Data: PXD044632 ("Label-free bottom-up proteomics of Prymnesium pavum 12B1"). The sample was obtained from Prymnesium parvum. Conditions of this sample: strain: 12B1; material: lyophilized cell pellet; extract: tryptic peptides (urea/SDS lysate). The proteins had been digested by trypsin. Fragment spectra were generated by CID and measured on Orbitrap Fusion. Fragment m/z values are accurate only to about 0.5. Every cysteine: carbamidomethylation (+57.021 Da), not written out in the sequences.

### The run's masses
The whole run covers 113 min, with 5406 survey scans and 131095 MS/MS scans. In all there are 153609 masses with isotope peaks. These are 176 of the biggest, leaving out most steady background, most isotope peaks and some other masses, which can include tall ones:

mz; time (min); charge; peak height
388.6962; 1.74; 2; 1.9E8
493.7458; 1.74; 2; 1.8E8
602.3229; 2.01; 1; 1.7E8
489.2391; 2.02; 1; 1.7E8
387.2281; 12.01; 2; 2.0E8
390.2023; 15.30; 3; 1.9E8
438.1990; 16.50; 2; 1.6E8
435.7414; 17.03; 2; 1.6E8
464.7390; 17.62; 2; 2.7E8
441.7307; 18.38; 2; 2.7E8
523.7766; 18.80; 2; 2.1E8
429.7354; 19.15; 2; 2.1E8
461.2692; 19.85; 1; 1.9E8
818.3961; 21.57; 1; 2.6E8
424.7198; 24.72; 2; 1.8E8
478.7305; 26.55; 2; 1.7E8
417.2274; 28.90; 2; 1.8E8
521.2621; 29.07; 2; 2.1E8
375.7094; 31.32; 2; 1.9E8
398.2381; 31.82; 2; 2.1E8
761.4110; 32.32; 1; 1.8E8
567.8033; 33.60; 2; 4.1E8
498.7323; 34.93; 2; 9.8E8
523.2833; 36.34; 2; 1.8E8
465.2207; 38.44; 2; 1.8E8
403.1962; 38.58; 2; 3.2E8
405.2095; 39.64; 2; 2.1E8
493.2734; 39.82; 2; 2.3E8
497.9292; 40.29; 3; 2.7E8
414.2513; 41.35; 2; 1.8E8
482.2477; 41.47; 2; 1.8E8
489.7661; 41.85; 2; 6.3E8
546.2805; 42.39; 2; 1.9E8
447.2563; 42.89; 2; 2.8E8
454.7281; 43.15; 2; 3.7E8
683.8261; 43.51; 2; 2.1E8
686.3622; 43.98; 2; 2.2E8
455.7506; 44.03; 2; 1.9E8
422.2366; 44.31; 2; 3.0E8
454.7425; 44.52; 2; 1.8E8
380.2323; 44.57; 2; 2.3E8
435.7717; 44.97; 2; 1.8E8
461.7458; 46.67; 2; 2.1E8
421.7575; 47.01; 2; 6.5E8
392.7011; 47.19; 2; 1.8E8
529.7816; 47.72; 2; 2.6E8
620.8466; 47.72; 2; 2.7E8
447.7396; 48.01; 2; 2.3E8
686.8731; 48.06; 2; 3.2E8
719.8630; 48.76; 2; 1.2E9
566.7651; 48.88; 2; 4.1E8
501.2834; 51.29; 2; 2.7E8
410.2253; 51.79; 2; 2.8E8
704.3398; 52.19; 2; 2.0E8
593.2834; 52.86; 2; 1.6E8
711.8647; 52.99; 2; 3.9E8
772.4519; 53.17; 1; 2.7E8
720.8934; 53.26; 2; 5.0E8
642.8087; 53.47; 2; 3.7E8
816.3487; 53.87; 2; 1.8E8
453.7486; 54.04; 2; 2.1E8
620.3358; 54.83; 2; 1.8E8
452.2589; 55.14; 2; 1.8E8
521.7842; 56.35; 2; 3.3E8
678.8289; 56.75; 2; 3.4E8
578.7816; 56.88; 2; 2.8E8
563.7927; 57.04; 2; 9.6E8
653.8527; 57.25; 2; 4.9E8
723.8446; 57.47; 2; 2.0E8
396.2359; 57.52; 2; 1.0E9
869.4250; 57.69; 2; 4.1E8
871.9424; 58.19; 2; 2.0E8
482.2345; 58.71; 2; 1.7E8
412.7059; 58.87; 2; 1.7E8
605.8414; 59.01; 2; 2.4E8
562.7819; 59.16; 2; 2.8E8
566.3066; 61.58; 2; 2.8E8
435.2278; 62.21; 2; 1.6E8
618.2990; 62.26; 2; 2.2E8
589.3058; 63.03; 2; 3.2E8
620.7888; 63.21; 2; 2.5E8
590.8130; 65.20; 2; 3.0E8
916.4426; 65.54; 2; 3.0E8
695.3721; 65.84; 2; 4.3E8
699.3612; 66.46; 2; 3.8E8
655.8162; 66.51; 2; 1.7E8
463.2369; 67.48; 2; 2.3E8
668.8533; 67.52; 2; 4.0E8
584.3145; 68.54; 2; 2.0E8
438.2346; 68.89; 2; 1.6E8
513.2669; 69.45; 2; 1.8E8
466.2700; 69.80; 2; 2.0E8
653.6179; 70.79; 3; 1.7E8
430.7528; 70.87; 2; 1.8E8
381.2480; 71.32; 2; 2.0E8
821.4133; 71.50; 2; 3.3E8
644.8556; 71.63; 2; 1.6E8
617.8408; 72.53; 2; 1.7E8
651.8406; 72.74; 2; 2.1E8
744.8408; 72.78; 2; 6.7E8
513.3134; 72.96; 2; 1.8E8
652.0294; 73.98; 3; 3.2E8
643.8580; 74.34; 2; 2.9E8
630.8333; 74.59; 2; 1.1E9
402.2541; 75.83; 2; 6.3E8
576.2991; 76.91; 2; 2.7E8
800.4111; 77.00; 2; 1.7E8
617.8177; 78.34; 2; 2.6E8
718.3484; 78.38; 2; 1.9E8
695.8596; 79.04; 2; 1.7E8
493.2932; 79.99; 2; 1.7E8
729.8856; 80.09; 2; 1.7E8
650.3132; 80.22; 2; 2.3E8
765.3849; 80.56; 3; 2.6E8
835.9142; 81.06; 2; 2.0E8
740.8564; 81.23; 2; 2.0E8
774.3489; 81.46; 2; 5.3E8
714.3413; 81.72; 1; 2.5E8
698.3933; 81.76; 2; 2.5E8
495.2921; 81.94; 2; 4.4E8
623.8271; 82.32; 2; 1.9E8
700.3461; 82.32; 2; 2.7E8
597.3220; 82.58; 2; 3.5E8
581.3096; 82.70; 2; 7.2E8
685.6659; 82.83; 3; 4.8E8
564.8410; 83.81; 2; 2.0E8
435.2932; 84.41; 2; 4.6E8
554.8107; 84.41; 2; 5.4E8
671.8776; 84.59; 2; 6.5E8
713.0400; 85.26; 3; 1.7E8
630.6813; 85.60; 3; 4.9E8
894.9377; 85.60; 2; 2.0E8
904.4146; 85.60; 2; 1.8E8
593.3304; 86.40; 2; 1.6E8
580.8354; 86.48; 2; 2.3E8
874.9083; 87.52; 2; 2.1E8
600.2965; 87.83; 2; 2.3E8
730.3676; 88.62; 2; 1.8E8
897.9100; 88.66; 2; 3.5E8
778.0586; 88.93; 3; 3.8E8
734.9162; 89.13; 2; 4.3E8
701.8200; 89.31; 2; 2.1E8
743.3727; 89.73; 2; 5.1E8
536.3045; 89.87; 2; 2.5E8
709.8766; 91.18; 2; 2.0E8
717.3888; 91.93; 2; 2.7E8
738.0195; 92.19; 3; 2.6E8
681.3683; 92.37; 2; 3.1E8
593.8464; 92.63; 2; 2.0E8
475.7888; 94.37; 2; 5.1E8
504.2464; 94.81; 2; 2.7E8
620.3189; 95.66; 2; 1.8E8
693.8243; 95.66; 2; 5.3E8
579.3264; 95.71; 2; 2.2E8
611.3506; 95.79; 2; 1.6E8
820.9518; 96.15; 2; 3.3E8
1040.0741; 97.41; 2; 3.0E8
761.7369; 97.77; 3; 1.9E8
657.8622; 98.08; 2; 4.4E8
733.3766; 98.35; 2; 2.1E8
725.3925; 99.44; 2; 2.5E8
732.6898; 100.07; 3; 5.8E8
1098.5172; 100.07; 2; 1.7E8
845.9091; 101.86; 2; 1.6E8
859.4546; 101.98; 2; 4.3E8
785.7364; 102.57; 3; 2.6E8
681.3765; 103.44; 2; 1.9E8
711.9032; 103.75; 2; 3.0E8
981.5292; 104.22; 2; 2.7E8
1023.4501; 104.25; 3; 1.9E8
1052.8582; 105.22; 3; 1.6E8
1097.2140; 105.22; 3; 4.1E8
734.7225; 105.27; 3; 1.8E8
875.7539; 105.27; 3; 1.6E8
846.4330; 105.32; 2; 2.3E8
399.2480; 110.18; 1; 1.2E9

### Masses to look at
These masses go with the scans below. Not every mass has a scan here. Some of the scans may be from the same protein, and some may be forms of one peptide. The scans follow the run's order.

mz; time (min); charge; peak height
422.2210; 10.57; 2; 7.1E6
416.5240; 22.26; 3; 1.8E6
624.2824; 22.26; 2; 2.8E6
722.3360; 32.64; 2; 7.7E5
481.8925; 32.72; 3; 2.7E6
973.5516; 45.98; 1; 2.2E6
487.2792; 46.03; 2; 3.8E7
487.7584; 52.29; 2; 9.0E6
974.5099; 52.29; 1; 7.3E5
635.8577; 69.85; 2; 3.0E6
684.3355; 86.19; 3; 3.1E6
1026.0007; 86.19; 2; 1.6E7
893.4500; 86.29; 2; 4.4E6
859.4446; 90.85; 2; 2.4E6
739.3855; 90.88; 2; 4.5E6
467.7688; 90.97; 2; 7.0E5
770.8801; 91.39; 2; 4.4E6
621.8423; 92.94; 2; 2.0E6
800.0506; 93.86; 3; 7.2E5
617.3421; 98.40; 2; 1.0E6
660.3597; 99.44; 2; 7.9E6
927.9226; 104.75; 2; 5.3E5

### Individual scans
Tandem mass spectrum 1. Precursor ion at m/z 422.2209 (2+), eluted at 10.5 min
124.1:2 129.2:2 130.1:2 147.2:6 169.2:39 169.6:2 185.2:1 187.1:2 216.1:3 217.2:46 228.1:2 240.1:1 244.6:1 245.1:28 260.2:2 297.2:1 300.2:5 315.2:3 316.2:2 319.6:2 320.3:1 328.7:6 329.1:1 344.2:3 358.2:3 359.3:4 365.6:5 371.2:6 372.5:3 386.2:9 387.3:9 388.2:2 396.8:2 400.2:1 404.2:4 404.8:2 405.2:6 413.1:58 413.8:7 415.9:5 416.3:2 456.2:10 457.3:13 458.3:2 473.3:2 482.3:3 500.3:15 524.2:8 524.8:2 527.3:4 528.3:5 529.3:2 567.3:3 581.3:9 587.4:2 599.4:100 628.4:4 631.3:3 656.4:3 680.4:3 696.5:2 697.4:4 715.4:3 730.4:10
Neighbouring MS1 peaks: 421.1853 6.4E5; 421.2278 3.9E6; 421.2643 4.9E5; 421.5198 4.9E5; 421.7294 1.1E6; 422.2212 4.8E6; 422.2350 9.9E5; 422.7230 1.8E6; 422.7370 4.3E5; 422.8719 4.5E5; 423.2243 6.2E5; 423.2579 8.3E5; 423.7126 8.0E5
Hits:
1) LMVESHK (0.80)
From: Galactokinase (AB1Y20_021964, A0AB34JGH7), if the peptide is right
Peak labels: [(147.2, "y1 +K"), (371.2, "y3 +SH"), (500.3, "y4 +E"), (599.4, "y5 +V"), (300.2, "y5 2+"), (730.4, "y6 +M"), (245.1, "b2 +LM"), (344.2, "b3 +V"), (473.3, "b4 +E"), (697.4, "b6 +SH"), (129.2, "y1-H2O"), (482.3, "y4-H2O"), (581.3, "y5-H2O"), (456.2, "b4-NH3"), (217.2, "a2"), (413.1, "parent-H2O 2+")]

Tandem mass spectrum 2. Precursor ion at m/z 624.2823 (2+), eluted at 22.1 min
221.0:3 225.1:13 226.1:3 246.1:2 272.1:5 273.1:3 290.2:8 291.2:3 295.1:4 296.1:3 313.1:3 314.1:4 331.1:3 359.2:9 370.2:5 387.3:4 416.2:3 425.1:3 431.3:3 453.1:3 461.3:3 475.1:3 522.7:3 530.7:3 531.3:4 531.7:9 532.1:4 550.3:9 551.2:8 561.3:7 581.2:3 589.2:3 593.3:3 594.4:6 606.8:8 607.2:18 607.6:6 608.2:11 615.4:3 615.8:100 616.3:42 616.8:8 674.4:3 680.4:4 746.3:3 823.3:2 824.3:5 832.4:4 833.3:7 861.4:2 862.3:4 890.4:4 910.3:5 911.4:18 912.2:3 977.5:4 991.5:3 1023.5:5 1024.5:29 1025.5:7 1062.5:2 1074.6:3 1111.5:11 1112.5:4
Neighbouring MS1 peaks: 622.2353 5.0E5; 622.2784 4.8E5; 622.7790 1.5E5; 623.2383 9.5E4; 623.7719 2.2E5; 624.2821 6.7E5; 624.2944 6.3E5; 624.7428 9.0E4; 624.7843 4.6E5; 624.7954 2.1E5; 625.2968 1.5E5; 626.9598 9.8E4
Hits:
1) HSLSGSEYPDR (0.99)
From: Galactokinase (AB1Y20_021964, A0AB34JGH7)
Peak labels: [(290.2, "y2 +DR"), (387.3, "y3 +P"), (550.3, "y4 +Y"), (823.3, "y7 +GSE"), (910.3, "y8 +S"), (1023.5, "y9 +L"), (225.1, "b2 +HS"), (425.1, "b4 +LS"), (861.4, "b8"), (272.1, "y2-H2O"), (370.2, "y3-NH3"), (680.4, "b7-H2O"), (615.8, "parent-H2O 2+")]

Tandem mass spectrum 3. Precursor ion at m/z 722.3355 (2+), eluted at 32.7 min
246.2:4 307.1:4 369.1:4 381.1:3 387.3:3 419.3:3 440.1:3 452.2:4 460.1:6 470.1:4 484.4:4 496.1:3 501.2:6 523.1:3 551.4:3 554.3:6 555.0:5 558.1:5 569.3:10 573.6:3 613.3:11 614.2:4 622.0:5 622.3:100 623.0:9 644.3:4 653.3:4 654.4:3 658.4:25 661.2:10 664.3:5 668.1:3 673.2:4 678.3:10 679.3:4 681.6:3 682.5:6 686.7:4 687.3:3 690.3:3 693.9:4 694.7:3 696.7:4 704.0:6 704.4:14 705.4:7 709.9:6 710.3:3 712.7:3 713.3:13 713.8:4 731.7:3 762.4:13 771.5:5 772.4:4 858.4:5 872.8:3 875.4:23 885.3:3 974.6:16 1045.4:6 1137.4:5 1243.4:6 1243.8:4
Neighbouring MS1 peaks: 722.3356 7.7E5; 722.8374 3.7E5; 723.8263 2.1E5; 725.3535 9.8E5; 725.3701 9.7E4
Hits:
1) AEPTAVITCGHCK (0.99)
From: RRM domain-containing protein (AB1Y20_020792, A0AB34JVR5)
Peak labels: [(307.1, "y2 +CK"), (501.2, "y4 +GH"), (661.2, "y5 +C"), (762.4, "y6 +T"), (875.4, "y7 +I"), (974.6, "y8 +V"), (1045.4, "y9 +A"), (622.3, "y11 2+ +PT"), (569.3, "b6"), (682.5, "b7 +I"), (1137.4, "b11"), (644.3, "y5-NH3"), (858.4, "y7-NH3"), (613.3, "y11-H2O 2+"), (381.1, "b4-H2O"), (452.2, "b5-H2O"), (551.4, "b6-H2O"), (713.3, "parent-H2O 2+")]

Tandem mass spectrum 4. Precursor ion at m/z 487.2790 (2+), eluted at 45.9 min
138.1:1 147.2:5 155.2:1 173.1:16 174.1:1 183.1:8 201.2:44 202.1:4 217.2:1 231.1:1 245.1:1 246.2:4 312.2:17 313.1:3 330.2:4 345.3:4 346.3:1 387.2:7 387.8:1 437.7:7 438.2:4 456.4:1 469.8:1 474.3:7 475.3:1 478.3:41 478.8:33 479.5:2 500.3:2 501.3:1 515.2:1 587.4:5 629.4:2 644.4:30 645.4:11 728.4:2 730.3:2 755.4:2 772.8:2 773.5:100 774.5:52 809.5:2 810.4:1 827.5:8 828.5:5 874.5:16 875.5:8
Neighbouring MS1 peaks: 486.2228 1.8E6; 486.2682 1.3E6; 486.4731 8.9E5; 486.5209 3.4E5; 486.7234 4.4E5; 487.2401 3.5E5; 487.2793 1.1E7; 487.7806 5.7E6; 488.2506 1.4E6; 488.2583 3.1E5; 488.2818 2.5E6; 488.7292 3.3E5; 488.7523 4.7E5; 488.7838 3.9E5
Hits:
1) VTEGLEVVK (0.99)
From: Peptidyl-prolyl cis-trans isomerase (AB1Y20_016250, A0AB34IET4)
Peak labels: [(147.2, "y1 +K"), (246.2, "y2 +V"), (345.3, "y3 +V"), (474.3, "y4 +E"), (587.4, "y5 +L"), (644.4, "y6 +G"), (773.5, "y7 +E"), (874.5, "y8 +T"), (437.7, "y8 2+"), (201.2, "b2 +VT"), (330.2, "b3 +E"), (387.2, "b4 +G"), (500.3, "b5 +L"), (629.4, "b6 +E"), (728.4, "b7 +V"), (827.5, "b8 +V"), (183.1, "b2-H2O"), (312.2, "b3-H2O"), (809.5, "b8-H2O"), (173.1, "a2"), (478.3, "parent-H2O 2+"), (475.3, "y4 iso1"), (501.3, "b5 iso1"), (645.4, "y6 iso1"), (774.5, "y7 iso1"), (810.4, "b8-H2O iso1"), (828.5, "b8 iso1"), (875.5, "y8 iso1")]

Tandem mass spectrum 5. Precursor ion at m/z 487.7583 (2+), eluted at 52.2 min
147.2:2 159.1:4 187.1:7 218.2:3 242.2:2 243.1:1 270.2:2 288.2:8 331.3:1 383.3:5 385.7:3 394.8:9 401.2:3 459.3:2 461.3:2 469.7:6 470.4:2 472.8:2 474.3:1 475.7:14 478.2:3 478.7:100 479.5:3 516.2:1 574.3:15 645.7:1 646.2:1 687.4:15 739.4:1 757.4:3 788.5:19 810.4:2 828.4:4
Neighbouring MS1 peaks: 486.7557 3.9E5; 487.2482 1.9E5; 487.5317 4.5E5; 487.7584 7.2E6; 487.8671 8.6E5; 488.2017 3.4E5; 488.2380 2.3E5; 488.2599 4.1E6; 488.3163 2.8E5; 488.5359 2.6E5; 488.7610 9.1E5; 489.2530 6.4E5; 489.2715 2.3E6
Hits:
1) DATLDQLAK (0.99)
From: Galactokinase (AB1Y20_021964, A0AB34JGH7)
Peak labels: [(147.2, "y1 +K"), (218.2, "y2 +A"), (331.3, "y3 +L"), (459.3, "y4 +Q"), (574.3, "y5 +D"), (687.4, "y6 +L"), (788.5, "y7 +T"), (394.8, "y7 2+"), (187.1, "b2 +DA"), (288.2, "b3 +T"), (401.2, "b4 +L"), (516.2, "b5 +D"), (757.4, "b7 +QL"), (828.4, "b8 +A"), (385.7, "y7-H2O 2+"), (270.2, "b3-H2O"), (383.3, "b4-H2O"), (739.4, "b7-H2O"), (810.4, "b8-H2O"), (159.1, "a2"), (478.7, "parent-H2O 2+")]

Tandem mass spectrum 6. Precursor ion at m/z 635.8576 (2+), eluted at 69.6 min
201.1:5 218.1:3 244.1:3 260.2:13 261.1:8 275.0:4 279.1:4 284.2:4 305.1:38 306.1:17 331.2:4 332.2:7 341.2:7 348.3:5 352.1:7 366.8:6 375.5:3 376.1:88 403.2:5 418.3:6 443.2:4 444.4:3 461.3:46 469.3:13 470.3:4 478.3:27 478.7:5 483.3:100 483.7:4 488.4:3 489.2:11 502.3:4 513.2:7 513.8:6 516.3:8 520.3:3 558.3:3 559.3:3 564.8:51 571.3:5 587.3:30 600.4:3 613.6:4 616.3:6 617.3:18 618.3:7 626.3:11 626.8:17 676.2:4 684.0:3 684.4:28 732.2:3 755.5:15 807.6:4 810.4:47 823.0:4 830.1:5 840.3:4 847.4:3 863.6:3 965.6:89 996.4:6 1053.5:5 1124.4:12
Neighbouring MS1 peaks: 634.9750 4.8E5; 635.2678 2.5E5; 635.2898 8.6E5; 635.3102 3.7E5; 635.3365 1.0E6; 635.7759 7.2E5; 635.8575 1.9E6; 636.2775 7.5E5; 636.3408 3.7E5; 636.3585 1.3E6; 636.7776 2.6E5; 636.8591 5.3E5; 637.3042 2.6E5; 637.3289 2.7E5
Hits:
1) AAYPIAPAALGAGK (0.99)
From: RRM domain-containing protein (AB1Y20_020792, A0AB34JVR5)
Peak labels: [(332.2, "y4"), (965.6, "y11"), (483.3, "y11 2+"), (564.8, "y12 2+ +Y"), (600.4, "y13 2+ +A"), (306.1, "b3 +AAY"), (403.2, "b4 +P"), (1124.4, "b13"), (488.4, "a5"), (587.3, "b6 or y7"), (684.4, "y8 or b7"), (755.5, "y9 or b8"), (626.8, "parent-H2O 2+")]

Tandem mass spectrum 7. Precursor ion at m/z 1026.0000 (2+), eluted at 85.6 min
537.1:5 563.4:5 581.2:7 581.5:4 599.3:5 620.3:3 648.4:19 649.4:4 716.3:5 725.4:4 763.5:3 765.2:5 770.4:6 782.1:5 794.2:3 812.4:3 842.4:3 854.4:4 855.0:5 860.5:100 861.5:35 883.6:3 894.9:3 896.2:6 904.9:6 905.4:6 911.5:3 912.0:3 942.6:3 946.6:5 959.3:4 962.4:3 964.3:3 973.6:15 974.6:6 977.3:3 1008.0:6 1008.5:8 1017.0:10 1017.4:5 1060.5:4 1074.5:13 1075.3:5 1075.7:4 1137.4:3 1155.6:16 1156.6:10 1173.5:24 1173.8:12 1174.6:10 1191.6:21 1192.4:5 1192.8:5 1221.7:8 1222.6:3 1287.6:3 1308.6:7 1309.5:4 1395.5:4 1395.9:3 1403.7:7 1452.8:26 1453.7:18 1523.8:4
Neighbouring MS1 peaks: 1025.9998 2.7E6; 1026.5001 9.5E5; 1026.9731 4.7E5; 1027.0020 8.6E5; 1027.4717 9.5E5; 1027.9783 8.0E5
Hits:
1) AGTGGPSAGSSFTLPDGTTITR (0.99)
From: Peptidyl-prolyl cis-trans isomerase (AB1Y20_016250, A0AB34IET4)
Peak labels: [(648.4, "y6"), (763.5, "y7 +D"), (860.5, "y8 +P"), (973.6, "y9 +L"), (1074.5, "y10 +T"), (1221.7, "y11 +F"), (1308.6, "y12 +S"), (1395.9, "y13 +S"), (1452.8, "y14 +G"), (1523.8, "y15 +A"), (911.5, "y19 2+"), (599.3, "b8"), (1191.6, "b14"), (1403.7, "b16 +PD"), (842.4, "y8-H2O"), (725.4, "b10-H2O"), (812.4, "b11-H2O"), (1060.5, "b13-H2O"), (1173.5, "b14-H2O"), (1017.0, "parent-H2O 2+"), (649.4, "y6 iso1"), (861.5, "y8 iso1"), (974.6, "y9 iso1"), (1222.6, "y11 iso1"), (1309.5, "y12 iso1"), (1453.7, "y14 iso1")]

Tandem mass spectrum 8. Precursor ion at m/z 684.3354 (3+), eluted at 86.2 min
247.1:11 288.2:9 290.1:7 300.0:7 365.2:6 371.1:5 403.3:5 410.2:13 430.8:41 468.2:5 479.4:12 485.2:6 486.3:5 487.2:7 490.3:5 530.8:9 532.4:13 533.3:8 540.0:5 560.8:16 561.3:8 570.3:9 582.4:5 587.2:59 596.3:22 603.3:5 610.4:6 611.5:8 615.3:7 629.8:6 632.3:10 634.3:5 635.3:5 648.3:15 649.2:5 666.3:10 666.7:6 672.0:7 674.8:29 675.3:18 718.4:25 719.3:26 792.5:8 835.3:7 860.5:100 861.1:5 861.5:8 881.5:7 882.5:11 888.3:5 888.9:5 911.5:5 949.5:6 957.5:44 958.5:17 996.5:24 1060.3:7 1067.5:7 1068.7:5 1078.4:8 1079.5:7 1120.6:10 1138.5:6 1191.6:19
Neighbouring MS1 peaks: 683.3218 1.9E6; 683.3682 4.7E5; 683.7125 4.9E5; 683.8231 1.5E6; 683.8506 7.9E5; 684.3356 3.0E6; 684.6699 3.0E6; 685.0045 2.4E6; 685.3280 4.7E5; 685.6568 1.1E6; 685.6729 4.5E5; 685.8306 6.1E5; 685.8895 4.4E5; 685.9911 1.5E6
Same neutral mass as scan 7, at another charge. Shared peaks include scan 7's b14, y6, y8 and y19 2+.
Hits:
1) AGTGGPSAGSSFTLPDGTTITR (0.90)
From: Peptidyl-prolyl cis-trans isomerase (AB1Y20_016250, A0AB34IET4)
Peak labels: [(490.3, "y4"), (648.3, "y6 +GT"), (860.5, "y8 +PD"), (430.8, "y8 2+"), (487.2, "y9 2+ +L"), (611.5, "y11 2+ +FT"), (911.5, "y19 2+"), (1078.4, "b13"), (540.0, "b13 2+"), (1191.6, "b14 +L"), (596.3, "b14 2+"), (530.8, "b13-H2O 2+"), (587.2, "b14-H2O 2+"), (649.2, "y6 iso1")]

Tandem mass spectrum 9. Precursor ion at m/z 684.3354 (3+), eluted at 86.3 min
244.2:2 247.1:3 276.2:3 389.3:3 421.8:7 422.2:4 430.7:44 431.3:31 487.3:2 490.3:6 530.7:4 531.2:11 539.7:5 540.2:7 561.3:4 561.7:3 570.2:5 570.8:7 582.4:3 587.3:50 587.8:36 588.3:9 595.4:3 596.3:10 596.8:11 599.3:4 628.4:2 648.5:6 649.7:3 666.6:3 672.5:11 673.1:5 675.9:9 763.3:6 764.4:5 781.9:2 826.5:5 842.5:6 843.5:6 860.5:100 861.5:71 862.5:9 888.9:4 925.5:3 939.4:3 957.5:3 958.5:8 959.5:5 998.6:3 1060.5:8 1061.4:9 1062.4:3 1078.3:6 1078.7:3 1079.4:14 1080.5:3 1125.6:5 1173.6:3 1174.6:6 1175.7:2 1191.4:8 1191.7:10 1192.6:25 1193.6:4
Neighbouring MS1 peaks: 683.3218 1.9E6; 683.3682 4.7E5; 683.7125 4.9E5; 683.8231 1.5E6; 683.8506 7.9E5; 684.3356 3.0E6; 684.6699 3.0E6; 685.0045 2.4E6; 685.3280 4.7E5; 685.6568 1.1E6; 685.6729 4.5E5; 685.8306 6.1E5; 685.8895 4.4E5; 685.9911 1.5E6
The same precursor as scan 8 and at about the same time. The peaks in common include scan 8's b13, b14, b14 2+, y4, y6, y8 and y8 2+.
Hits:
1) AGTGGPSAGSSFTLPDGTTITR (0.90)
From: Peptidyl-prolyl cis-trans isomerase (AB1Y20_016250, A0AB34IET4)
Peak labels: [(276.2, "y2 +TR"), (389.3, "y3 +I"), (490.3, "y4 +T"), (648.5, "y6 +GT"), (763.3, "y7 +D"), (860.5, "y8 +P"), (430.7, "y8 2+"), (599.3, "b8"), (1078.7, "b13"), (1191.7, "b14 +L"), (596.3, "b14 2+"), (842.5, "y8-H2O"), (1060.5, "b13-H2O"), (1173.6, "b14-H2O"), (587.3, "b14-H2O 2+"), (861.5, "y8 iso1")]

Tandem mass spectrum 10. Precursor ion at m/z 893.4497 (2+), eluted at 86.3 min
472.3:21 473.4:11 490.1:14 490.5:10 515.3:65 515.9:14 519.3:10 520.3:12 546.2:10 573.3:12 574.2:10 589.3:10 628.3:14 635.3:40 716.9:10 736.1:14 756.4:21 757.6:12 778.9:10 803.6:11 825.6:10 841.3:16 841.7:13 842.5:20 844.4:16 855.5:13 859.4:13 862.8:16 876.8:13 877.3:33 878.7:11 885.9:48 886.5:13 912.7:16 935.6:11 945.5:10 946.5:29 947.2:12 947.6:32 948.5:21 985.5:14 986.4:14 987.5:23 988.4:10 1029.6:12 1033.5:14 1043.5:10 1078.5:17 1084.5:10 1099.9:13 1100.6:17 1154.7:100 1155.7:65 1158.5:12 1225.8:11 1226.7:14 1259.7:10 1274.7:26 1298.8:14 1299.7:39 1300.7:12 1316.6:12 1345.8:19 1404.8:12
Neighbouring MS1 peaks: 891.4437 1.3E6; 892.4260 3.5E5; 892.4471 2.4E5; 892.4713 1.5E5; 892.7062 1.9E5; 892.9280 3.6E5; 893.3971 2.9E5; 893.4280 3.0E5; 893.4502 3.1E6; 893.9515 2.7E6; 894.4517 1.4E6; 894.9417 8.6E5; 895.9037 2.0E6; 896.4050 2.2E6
Hits: unknown

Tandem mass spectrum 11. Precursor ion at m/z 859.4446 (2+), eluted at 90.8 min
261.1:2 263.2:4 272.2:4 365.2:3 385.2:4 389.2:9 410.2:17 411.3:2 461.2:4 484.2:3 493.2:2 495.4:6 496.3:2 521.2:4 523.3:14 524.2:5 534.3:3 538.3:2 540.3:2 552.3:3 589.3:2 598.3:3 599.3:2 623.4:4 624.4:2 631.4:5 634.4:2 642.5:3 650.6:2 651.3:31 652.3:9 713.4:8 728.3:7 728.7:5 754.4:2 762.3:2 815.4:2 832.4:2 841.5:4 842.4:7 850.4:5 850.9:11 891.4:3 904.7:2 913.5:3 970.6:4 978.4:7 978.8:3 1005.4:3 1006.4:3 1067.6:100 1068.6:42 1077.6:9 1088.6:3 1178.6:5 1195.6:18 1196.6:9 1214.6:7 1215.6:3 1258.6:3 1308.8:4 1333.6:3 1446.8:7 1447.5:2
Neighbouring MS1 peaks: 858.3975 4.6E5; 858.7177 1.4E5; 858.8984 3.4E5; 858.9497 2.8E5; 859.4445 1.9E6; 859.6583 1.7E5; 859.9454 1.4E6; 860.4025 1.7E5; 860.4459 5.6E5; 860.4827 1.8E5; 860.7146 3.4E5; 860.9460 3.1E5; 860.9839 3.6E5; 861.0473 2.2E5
Hits:
1) YVFIQPGAEGGDVLPR (0.99)
From: CoA-binding domain-containing protein (AB1Y20_002641, A0AB34J9Q8)
Peak labels: [(272.2, "y2 +PR"), (385.2, "y3 +L"), (484.2, "y4 +V"), (713.4, "y7 +GGD"), (842.4, "y8 +E"), (913.5, "y9 +A"), (970.6, "y10 +G"), (1067.6, "y11 +P"), (534.3, "y11 2+"), (1195.6, "y12 +Q"), (598.3, "y12 2+"), (1308.8, "y13 +I"), (728.3, "y14 2+ +F"), (263.2, "b2 +YV"), (410.2, "b3 +F"), (523.3, "b4 +I"), (651.3, "b5 +Q"), (1005.4, "b9"), (1333.6, "b13"), (1446.8, "b14 +L"), (1178.6, "y12-NH3"), (634.4, "b5-NH3"), (495.4, "a4"), (623.4, "a5"), (411.3, "b3 iso1"), (524.2, "b4 iso1"), (652.3, "b5 iso1"), (1006.4, "b9 iso1"), (1068.6, "y11 iso1"), (1196.6, "y12 iso1")]

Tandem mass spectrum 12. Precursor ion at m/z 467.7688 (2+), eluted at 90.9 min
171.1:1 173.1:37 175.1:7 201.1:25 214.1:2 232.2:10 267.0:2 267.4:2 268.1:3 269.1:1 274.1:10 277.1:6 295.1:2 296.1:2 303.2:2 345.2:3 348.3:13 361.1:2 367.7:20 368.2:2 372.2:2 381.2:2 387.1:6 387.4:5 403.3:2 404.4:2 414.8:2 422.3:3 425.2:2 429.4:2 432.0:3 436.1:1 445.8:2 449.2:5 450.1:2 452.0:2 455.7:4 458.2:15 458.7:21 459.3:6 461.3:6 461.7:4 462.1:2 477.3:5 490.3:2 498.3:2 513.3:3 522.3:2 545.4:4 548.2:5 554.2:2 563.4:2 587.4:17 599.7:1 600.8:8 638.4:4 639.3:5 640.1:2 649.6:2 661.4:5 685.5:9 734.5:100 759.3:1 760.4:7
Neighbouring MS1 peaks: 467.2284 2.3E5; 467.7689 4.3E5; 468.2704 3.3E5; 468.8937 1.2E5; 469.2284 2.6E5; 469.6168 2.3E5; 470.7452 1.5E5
Hits:
1) SLFEALVR (0.99)
From: HRDC domain-containing protein (AB1Y20_011171, A0AB34IPR7)
Peak labels: [(175.1, "y1 +R"), (274.1, "y2 +V"), (387.4, "y3 +L"), (458.2, "y4 +A"), (587.4, "y5 +E"), (734.5, "y6 +F"), (367.7, "y6 2+"), (201.1, "b2 +SL"), (348.3, "b3 +F"), (477.3, "b4 +E"), (548.2, "b5 +A"), (661.4, "b6 +L"), (760.4, "b7 +V"), (173.1, "a2"), (458.7, "parent-H2O 2+")]

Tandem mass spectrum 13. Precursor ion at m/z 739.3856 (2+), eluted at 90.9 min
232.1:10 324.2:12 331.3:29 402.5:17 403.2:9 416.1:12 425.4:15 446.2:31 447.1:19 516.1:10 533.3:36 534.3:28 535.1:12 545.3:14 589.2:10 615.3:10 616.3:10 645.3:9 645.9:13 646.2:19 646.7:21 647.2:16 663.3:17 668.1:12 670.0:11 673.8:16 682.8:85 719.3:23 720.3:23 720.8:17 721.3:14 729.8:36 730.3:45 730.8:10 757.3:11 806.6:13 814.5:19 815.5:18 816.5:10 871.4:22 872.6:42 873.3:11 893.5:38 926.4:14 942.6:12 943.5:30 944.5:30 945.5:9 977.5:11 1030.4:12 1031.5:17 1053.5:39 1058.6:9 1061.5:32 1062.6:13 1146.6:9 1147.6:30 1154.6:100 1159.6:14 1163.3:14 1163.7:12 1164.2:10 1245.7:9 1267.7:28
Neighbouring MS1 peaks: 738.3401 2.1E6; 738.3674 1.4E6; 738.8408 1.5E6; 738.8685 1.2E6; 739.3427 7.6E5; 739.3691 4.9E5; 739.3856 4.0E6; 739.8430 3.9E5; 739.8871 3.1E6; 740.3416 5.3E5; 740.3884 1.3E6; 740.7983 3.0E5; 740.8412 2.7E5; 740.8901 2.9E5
Hits:
1) LPITCSNFVDLAK (0.99)
From: Peptidyl-prolyl cis-trans isomerase (AB1Y20_016250, A0AB34IET4)
Peak labels: [(331.3, "y3 +LAK"), (446.2, "y4 +D"), (545.3, "y5 +V"), (806.6, "y7 +NF"), (893.5, "y8 +S"), (1053.5, "y9 +C"), (1154.6, "y10 +T"), (1267.7, "y11 +I"), (682.8, "y12 2+ +P"), (324.2, "b3 +LPI"), (425.4, "b4 +T"), (1147.6, "b10"), (730.3, "parent-H2O 2+")]

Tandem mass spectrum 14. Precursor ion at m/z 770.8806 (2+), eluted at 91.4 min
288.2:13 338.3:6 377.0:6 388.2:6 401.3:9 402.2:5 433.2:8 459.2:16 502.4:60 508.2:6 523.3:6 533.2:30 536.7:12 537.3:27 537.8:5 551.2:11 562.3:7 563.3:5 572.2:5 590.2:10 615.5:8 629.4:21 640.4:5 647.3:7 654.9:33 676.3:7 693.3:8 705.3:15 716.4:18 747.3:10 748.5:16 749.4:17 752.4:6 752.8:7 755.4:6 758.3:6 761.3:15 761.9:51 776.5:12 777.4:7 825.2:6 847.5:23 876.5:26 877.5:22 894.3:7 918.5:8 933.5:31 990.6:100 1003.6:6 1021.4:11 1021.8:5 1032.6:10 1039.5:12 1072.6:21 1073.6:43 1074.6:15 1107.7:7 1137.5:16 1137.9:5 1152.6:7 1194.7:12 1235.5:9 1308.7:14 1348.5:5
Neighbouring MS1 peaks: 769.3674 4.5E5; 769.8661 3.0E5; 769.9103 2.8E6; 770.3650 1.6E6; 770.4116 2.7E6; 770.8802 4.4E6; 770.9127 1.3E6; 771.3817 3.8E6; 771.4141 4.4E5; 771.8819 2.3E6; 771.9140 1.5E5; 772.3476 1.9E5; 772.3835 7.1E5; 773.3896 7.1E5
Hits:
1) MTGGGFGGCTITLLR (0.99)
From: Galactokinase (AB1Y20_021964, A0AB34JGH7)
Peak labels: [(288.2, "y2 +LR"), (401.3, "y3 +L"), (502.4, "y4 +T"), (615.5, "y5 +I"), (716.4, "y6 +T"), (876.5, "y7 +C"), (933.5, "y8 +G"), (990.6, "y9 +G"), (1137.5, "y10 +F"), (1194.7, "y11 +G"), (1308.7, "y13 +GG"), (654.9, "y13 2+"), (705.3, "y14 2+ +T"), (551.2, "b6"), (825.2, "b9 +GGC"), (1039.5, "b11 +TI"), (533.2, "b6-H2O"), (590.2, "b7-H2O"), (647.3, "b8-H2O"), (1021.4, "b11-H2O"), (1235.5, "b13-H2O"), (523.3, "a6"), (761.9, "parent-H2O 2+")]

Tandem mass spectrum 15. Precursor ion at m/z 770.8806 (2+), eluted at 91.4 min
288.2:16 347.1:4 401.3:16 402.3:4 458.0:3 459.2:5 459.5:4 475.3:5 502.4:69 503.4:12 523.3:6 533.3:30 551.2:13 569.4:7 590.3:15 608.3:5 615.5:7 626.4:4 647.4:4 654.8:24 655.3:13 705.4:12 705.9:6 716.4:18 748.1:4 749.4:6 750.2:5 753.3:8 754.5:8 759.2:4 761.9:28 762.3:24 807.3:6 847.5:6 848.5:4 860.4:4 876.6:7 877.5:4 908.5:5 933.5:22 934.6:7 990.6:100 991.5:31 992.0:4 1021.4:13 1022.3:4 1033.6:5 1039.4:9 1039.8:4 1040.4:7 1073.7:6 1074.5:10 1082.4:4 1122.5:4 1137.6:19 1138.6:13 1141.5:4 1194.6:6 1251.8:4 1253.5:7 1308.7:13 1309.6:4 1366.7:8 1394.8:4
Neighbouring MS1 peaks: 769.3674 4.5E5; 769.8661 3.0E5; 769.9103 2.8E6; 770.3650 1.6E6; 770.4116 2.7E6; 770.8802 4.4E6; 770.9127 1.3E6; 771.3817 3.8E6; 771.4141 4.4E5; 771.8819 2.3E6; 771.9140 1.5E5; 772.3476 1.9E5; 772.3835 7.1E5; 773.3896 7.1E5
Same precursor as scan 14 and at about the same time. The peaks in common include that scan's y7, y8, y9, y10, y11, y13, y13 2+ and y14 2+.
Hits:
1) MTGGGFGGCTITLLR (0.99)
From: Galactokinase (AB1Y20_021964, A0AB34JGH7)
Peak labels: [(288.2, "y2 +LR"), (401.3, "y3 +L"), (502.4, "y4 +T"), (615.5, "y5 +I"), (716.4, "y6 +T"), (876.6, "y7 +C"), (933.5, "y8 +G"), (990.6, "y9 +G"), (1137.6, "y10 +F"), (569.4, "y10 2+"), (1194.6, "y11 +G"), (1251.8, "y12 +G"), (626.4, "y12 2+"), (1308.7, "y13 +G"), (654.8, "y13 2+"), (705.4, "y14 2+ +T"), (347.1, "b4"), (551.2, "b6 +GF"), (608.3, "b7 +G"), (1039.4, "b11"), (1253.5, "b13 +TL"), (1366.7, "b14 +L"), (533.3, "b6-H2O"), (590.3, "b7-H2O"), (647.4, "b8-H2O"), (807.3, "b9-H2O"), (1021.4, "b11-H2O"), (1122.5, "b12-H2O"), (523.3, "a6"), (761.9, "parent-H2O 2+"), (402.3, "y3 iso1"), (503.4, "y4 iso1"), (877.5, "y7 iso1"), (934.6, "y8 iso1"), (991.5, "y9 iso1"), (1022.3, "b11-H2O iso1"), (1138.6, "y10 iso1"), (1309.6, "y13 iso1")]

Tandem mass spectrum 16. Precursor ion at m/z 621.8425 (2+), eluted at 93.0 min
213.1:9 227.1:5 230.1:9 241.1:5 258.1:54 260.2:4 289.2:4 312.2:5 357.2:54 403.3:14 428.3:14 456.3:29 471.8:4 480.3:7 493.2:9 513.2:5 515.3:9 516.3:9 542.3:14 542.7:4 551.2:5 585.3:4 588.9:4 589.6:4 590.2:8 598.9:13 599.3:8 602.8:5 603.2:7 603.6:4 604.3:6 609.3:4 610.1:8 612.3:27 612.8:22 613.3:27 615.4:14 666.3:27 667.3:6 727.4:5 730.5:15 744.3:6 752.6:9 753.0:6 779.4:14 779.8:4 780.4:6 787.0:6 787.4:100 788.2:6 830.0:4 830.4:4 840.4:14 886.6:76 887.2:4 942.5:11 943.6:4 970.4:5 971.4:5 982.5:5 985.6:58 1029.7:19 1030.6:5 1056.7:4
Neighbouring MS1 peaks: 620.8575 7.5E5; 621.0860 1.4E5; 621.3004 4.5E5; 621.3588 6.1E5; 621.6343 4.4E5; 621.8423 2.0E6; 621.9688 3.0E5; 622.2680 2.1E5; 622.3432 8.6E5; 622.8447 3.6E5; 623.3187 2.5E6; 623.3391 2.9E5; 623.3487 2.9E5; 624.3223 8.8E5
Hits:
1) WAVVGDVLNAAK (0.99)
From: CoA-binding domain-containing protein (AB1Y20_002641, A0AB34J9Q8)
Peak labels: [(289.2, "y3 +AAK"), (403.3, "y4 +N"), (615.4, "y6 +VL"), (730.5, "y7 +D"), (787.4, "y8 +G"), (886.6, "y9 +V"), (985.6, "y10 +V"), (493.2, "y10 2+"), (1056.7, "y11 +A"), (258.1, "b2 +WA"), (357.2, "b3 +V"), (456.3, "b4 +V"), (727.4, "b7 +GDV"), (840.4, "b8 +L"), (230.1, "a2"), (428.3, "a4"), (612.8, "parent-H2O 2+")]

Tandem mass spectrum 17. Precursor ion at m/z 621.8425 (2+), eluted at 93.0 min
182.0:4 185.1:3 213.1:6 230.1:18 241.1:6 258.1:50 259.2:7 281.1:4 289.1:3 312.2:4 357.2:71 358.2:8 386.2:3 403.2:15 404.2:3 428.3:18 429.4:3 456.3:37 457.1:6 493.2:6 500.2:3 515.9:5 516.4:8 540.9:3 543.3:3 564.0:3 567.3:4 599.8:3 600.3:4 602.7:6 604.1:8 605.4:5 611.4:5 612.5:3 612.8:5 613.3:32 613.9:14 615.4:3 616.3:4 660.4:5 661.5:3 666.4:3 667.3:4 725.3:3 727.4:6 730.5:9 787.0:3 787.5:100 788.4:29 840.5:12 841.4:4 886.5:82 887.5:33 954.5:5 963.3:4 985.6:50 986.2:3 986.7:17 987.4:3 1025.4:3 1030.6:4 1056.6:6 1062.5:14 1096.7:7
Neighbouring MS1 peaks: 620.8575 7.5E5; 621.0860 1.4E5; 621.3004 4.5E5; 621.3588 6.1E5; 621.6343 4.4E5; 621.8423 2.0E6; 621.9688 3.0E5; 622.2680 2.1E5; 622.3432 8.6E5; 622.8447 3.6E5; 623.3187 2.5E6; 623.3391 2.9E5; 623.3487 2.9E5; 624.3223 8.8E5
Same precursor as scan 16 and at about the same time. The peaks in common include scan 16's y3, y4, y6, y7, y8, y9, y10 and y11.
Hits:
1) WAVVGDVLNAAK (0.99)
From: CoA-binding domain-containing protein (AB1Y20_002641, A0AB34J9Q8)
Peak labels: [(289.1, "y3 +AAK"), (403.2, "y4 +N"), (516.4, "y5 +L"), (615.4, "y6 +V"), (730.5, "y7 +D"), (787.5, "y8 +G"), (886.5, "y9 +V"), (985.6, "y10 +V"), (1056.6, "y11 +A"), (258.1, "b2 +WA"), (357.2, "b3 +V"), (456.3, "b4 +V"), (727.4, "b7 +GDV"), (840.5, "b8 +L"), (954.5, "b9 +N"), (1096.7, "b11 +AA"), (386.2, "y4-NH3"), (230.1, "a2"), (428.3, "a4"), (613.3, "parent-H2O 2+"), (358.2, "b3 iso1"), (404.2, "y4 iso1"), (788.4, "y8 iso1"), (841.4, "b8 iso1"), (887.5, "y9 iso1")]

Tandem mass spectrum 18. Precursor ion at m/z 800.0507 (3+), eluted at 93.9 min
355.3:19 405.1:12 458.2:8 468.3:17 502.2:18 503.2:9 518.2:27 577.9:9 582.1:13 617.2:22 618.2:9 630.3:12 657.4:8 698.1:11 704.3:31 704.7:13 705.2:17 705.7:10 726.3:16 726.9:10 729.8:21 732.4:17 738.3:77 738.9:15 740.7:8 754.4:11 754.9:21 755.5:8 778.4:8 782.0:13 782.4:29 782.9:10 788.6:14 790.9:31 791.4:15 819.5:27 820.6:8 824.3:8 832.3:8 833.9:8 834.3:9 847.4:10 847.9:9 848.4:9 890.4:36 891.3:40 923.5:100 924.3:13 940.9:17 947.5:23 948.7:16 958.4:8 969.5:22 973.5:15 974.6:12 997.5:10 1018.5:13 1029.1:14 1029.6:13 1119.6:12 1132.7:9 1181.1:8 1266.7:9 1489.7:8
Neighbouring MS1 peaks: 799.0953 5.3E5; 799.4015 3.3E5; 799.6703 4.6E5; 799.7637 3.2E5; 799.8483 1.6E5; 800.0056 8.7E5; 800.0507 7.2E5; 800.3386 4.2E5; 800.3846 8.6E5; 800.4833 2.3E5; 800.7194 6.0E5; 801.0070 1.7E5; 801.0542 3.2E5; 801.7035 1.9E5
Hits:
1) VEDHDDLVPVFNAQSDVLTER (0.99)
From: Cilia- and flagella-associated protein 61 N-terminal domain-containing protein (AB1Y20_016608, A0AB34IAG7)
Peak labels: [(405.1, "y3 +TER"), (518.2, "y4 +L"), (617.2, "y5 +V"), (732.4, "y6 +D"), (819.5, "y7 +S"), (947.5, "y8 +Q"), (1018.5, "y9 +A"), (1132.7, "y10 +N"), (738.3, "y13 2+ +PVF"), (824.3, "b7"), (923.5, "b8 +V"), (1119.6, "b10 +PV"), (1266.7, "b11 +F"), (726.3, "b13 2+ +NA"), (834.3, "b15 2+ +QS"), (891.3, "b16 2+ +D"), (940.9, "b17 2+ +V"), (997.5, "b18 2+ +L"), (618.2, "y5 iso1"), (820.6, "y7 iso1"), (924.3, "b8 iso1"), (948.7, "y8 iso1")]

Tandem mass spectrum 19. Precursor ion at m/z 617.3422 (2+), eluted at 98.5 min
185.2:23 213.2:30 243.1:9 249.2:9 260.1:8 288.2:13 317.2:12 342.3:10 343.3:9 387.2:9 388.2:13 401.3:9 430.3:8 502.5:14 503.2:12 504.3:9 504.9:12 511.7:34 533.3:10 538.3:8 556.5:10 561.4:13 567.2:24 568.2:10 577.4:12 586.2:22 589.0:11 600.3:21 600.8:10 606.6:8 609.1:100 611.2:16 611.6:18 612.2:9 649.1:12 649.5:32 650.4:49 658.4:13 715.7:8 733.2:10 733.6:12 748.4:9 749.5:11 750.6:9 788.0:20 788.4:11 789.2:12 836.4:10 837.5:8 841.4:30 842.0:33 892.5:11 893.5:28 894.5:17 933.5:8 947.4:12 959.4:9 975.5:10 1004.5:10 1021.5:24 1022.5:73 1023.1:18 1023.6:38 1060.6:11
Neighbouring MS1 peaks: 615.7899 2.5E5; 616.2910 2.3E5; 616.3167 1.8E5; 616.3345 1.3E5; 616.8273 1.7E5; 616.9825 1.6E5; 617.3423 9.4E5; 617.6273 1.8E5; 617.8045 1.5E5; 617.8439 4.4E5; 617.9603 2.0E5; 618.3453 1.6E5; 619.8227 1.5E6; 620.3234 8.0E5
Hits:
1) VIEGSVFDVLR (0.99)
From: Uncharacterized protein (AB1Y20_006243, A0AB34J253)
Peak labels: [(288.2, "y2 +LR"), (387.2, "y3 +V"), (649.5, "y5 +FD"), (748.4, "y6 +V"), (892.5, "y8 +GS"), (1021.5, "y9 +E"), (511.7, "y9 2+"), (213.2, "b2 +VI"), (342.3, "b3 +E"), (1004.5, "y9-NH3"), (567.2, "b6-H2O"), (185.2, "a2"), (502.5, "y4 or y9-H2O 2+"), (568.2, "b6-H2O iso1")]

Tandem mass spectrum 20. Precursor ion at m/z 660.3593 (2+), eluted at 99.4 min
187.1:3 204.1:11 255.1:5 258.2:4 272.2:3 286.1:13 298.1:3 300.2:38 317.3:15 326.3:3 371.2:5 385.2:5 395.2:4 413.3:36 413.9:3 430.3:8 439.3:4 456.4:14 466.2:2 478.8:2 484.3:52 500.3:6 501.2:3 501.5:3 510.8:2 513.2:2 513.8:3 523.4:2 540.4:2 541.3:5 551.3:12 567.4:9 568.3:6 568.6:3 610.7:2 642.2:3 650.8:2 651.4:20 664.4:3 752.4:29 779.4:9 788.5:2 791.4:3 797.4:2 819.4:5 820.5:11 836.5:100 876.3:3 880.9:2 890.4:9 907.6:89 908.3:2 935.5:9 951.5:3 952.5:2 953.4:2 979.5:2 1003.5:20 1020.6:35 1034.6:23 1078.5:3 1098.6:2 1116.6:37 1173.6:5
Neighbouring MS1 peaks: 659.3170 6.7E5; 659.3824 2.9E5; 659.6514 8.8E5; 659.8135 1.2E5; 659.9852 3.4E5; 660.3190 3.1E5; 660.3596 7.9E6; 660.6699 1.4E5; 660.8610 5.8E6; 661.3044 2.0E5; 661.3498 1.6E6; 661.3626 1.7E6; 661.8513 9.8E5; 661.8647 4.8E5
Hits:
1) DALLAGDYALLGK (0.99)
From: Galactokinase (AB1Y20_021964, A0AB34JGH7)
Peak labels: [(204.1, "y2 +GK"), (317.3, "y3 +L"), (430.3, "y4 +L"), (664.4, "y6 +YA"), (779.4, "y7 +D"), (836.5, "y8 +G"), (907.6, "y9 +A"), (1020.6, "y10 +L"), (510.8, "y10 2+"), (567.4, "y11 2+ +L"), (300.2, "b3 +DAL"), (413.3, "b4 +L"), (484.3, "b5 +A"), (541.3, "b6 +G"), (819.4, "b8 +DY"), (890.4, "b9 +A"), (1003.5, "b10 +L"), (1116.6, "b11 +L"), (1173.6, "b12 +G"), (395.2, "b4-H2O"), (466.2, "b5-H2O"), (523.4, "b6-H2O"), (1098.6, "b11-H2O"), (272.2, "a3"), (385.2, "a4"), (456.4, "a5"), (791.4, "a8"), (651.4, "parent-H2O 2+")]

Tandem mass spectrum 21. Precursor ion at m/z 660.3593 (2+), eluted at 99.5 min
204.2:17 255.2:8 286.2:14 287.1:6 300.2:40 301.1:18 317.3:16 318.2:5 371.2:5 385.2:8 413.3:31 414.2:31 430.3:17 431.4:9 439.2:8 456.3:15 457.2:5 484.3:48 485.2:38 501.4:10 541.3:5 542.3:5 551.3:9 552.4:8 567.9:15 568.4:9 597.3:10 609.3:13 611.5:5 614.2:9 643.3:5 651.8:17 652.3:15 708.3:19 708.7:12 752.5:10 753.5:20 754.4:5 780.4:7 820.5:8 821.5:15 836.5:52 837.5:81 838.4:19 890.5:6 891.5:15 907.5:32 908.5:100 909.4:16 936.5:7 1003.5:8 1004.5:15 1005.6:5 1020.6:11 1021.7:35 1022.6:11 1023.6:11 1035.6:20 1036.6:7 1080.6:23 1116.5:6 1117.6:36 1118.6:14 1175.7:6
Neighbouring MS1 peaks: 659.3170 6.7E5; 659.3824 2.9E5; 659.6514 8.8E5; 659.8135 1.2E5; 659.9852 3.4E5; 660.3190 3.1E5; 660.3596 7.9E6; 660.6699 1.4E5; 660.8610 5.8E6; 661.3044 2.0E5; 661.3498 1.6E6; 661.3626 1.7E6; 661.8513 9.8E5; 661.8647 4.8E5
The same precursor as scan 20 and at about the same time. The peaks in common include scan 20's b10, b11, y2, y3, y4, y8, y9 and y10.
Hits:
1) DALLAGDYALLGK (0.99)
From: Galactokinase (AB1Y20_021964, A0AB34JGH7)
Peak labels: [(204.2, "y2 +GK"), (317.3, "y3 +L"), (430.3, "y4 +L"), (501.4, "y5 +A"), (836.5, "y8 +GDY"), (907.5, "y9 +A"), (1020.6, "y10 +L"), (300.2, "b3 +DAL"), (413.3, "b4 +L"), (484.3, "b5 +A"), (541.3, "b6 +G"), (1003.5, "b10"), (1116.5, "b11 +L"), (385.2, "a4"), (456.3, "a5")]

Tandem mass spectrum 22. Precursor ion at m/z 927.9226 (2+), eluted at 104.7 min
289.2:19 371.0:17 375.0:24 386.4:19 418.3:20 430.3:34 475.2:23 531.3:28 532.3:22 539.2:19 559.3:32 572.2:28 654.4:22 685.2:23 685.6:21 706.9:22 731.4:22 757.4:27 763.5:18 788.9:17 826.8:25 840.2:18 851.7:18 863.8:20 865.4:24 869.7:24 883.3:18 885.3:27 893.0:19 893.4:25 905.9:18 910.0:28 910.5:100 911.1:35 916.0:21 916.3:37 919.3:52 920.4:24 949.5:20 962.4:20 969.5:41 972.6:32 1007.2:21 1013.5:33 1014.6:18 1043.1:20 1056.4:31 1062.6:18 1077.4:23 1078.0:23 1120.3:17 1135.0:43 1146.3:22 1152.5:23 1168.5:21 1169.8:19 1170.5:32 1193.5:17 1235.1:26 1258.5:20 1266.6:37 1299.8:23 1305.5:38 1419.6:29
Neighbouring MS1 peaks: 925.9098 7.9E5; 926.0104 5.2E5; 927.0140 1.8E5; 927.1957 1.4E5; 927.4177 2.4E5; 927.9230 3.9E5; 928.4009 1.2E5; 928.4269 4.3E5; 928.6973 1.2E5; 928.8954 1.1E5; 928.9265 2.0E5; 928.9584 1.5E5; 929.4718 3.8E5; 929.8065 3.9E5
Hits:
1) FTTSLGEFSAELYM[+15.9949]DK (0.65)
From: Peptidyl-prolyl cis-trans isomerase (AB1Y20_016250, A0AB34IET4), if the peptide is right
Peak labels: [(572.2, "y4"), (685.2, "y5 +L"), (885.3, "y7 +AE"), (972.6, "y8 +S"), (1305.5, "y11 +GEF"), (883.3, "b8"), (1170.5, "b11 +SAE"), (865.4, "b8-H2O"), (1152.5, "b11-H2O"), (919.3, "parent-H2O 2+")]

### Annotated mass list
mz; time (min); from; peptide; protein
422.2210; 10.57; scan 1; LMVESHK (uncertain); Galactokinase (A0AB34JGH7), if the peptide is right
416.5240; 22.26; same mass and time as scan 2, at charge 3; HSLSGSEYPDR; Galactokinase (A0AB34JGH7)
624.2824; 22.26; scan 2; HSLSGSEYPDR; Galactokinase (A0AB34JGH7)
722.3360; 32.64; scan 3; AEPTAVITCGHCK; RRM domain-containing protein (A0AB34JVR5)
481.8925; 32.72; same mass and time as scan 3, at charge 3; AEPTAVITCGHCK; RRM domain-containing protein (A0AB34JVR5)
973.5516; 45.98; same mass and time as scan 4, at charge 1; VTEGLEVVK; Peptidyl-prolyl cis-trans isomerase (A0AB34IET4)
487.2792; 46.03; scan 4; VTEGLEVVK; Peptidyl-prolyl cis-trans isomerase (A0AB34IET4)
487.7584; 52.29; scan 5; DATLDQLAK; Galactokinase (A0AB34JGH7)
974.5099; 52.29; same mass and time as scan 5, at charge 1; DATLDQLAK; Galactokinase (A0AB34JGH7)
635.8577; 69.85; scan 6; AAYPIAPAALGAGK; RRM domain-containing protein (A0AB34JVR5)
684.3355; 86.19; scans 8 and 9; AGTGGPSAGSSFTLPDGTTITR; Peptidyl-prolyl cis-trans isomerase (A0AB34IET4)
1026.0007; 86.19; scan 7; AGTGGPSAGSSFTLPDGTTITR; Peptidyl-prolyl cis-trans isomerase (A0AB34IET4)
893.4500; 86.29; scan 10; no label; -
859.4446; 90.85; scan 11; YVFIQPGAEGGDVLPR; CoA-binding domain-containing protein (A0AB34J9Q8)
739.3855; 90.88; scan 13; LPITCSNFVDLAK; Peptidyl-prolyl cis-trans isomerase (A0AB34IET4)
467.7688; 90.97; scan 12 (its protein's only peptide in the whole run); SLFEALVR; HRDC domain-containing protein (A0AB34IPR7) (rests on one peptide)
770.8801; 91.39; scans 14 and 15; MTGGGFGGCTITLLR; Galactokinase (A0AB34JGH7)
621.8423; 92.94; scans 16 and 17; WAVVGDVLNAAK; CoA-binding domain-containing protein (A0AB34J9Q8)
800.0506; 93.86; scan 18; VEDHDDLVPVFNAQSDVLTER; Cilia- and flagella-associated protein 61 N-terminal domain-containing protein (A0AB34IAG7)
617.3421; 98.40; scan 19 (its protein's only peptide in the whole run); VIEGSVFDVLR; Uncharacterized protein (A0AB34J253) (rests on one peptide)
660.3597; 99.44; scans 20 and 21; DALLAGDYALLGK; Galactokinase (A0AB34JGH7)
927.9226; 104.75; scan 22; FTTSLGEFSAELYM[+15.9949]DK (uncertain); Peptidyl-prolyl cis-trans isomerase (A0AB34IET4), if the peptide is right

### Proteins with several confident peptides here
- Scans 2, 5, 14, 15, 20 and 21: 4 peptides of Galactokinase (AB1Y20_021964, A0AB34JGH7). These scans cover residues 218-228, 252-260, 286-298 and 336-350 of its 432 residues. Scan 1 may belong here too.
- Scans 3 and 6: 2 peptides of RRM domain-containing protein (AB1Y20_020792, A0AB34JVR5). These scans cover residues 39-65 of its 239 residues.
- Scans 4, 7, 8, 9 and 13: 3 peptides of Peptidyl-prolyl cis-trans isomerase (AB1Y20_016250, A0AB34IET4). These scans cover residues 60-72, 105-126 and 189-197 of its 223 residues. Scan 22 may belong here too.
- Scans 11, 16 and 17: 2 peptides of CoA-binding domain-containing protein (AB1Y20_002641, A0AB34J9Q8). These scans cover residues 27-38 and 103-118 of its 139 residues.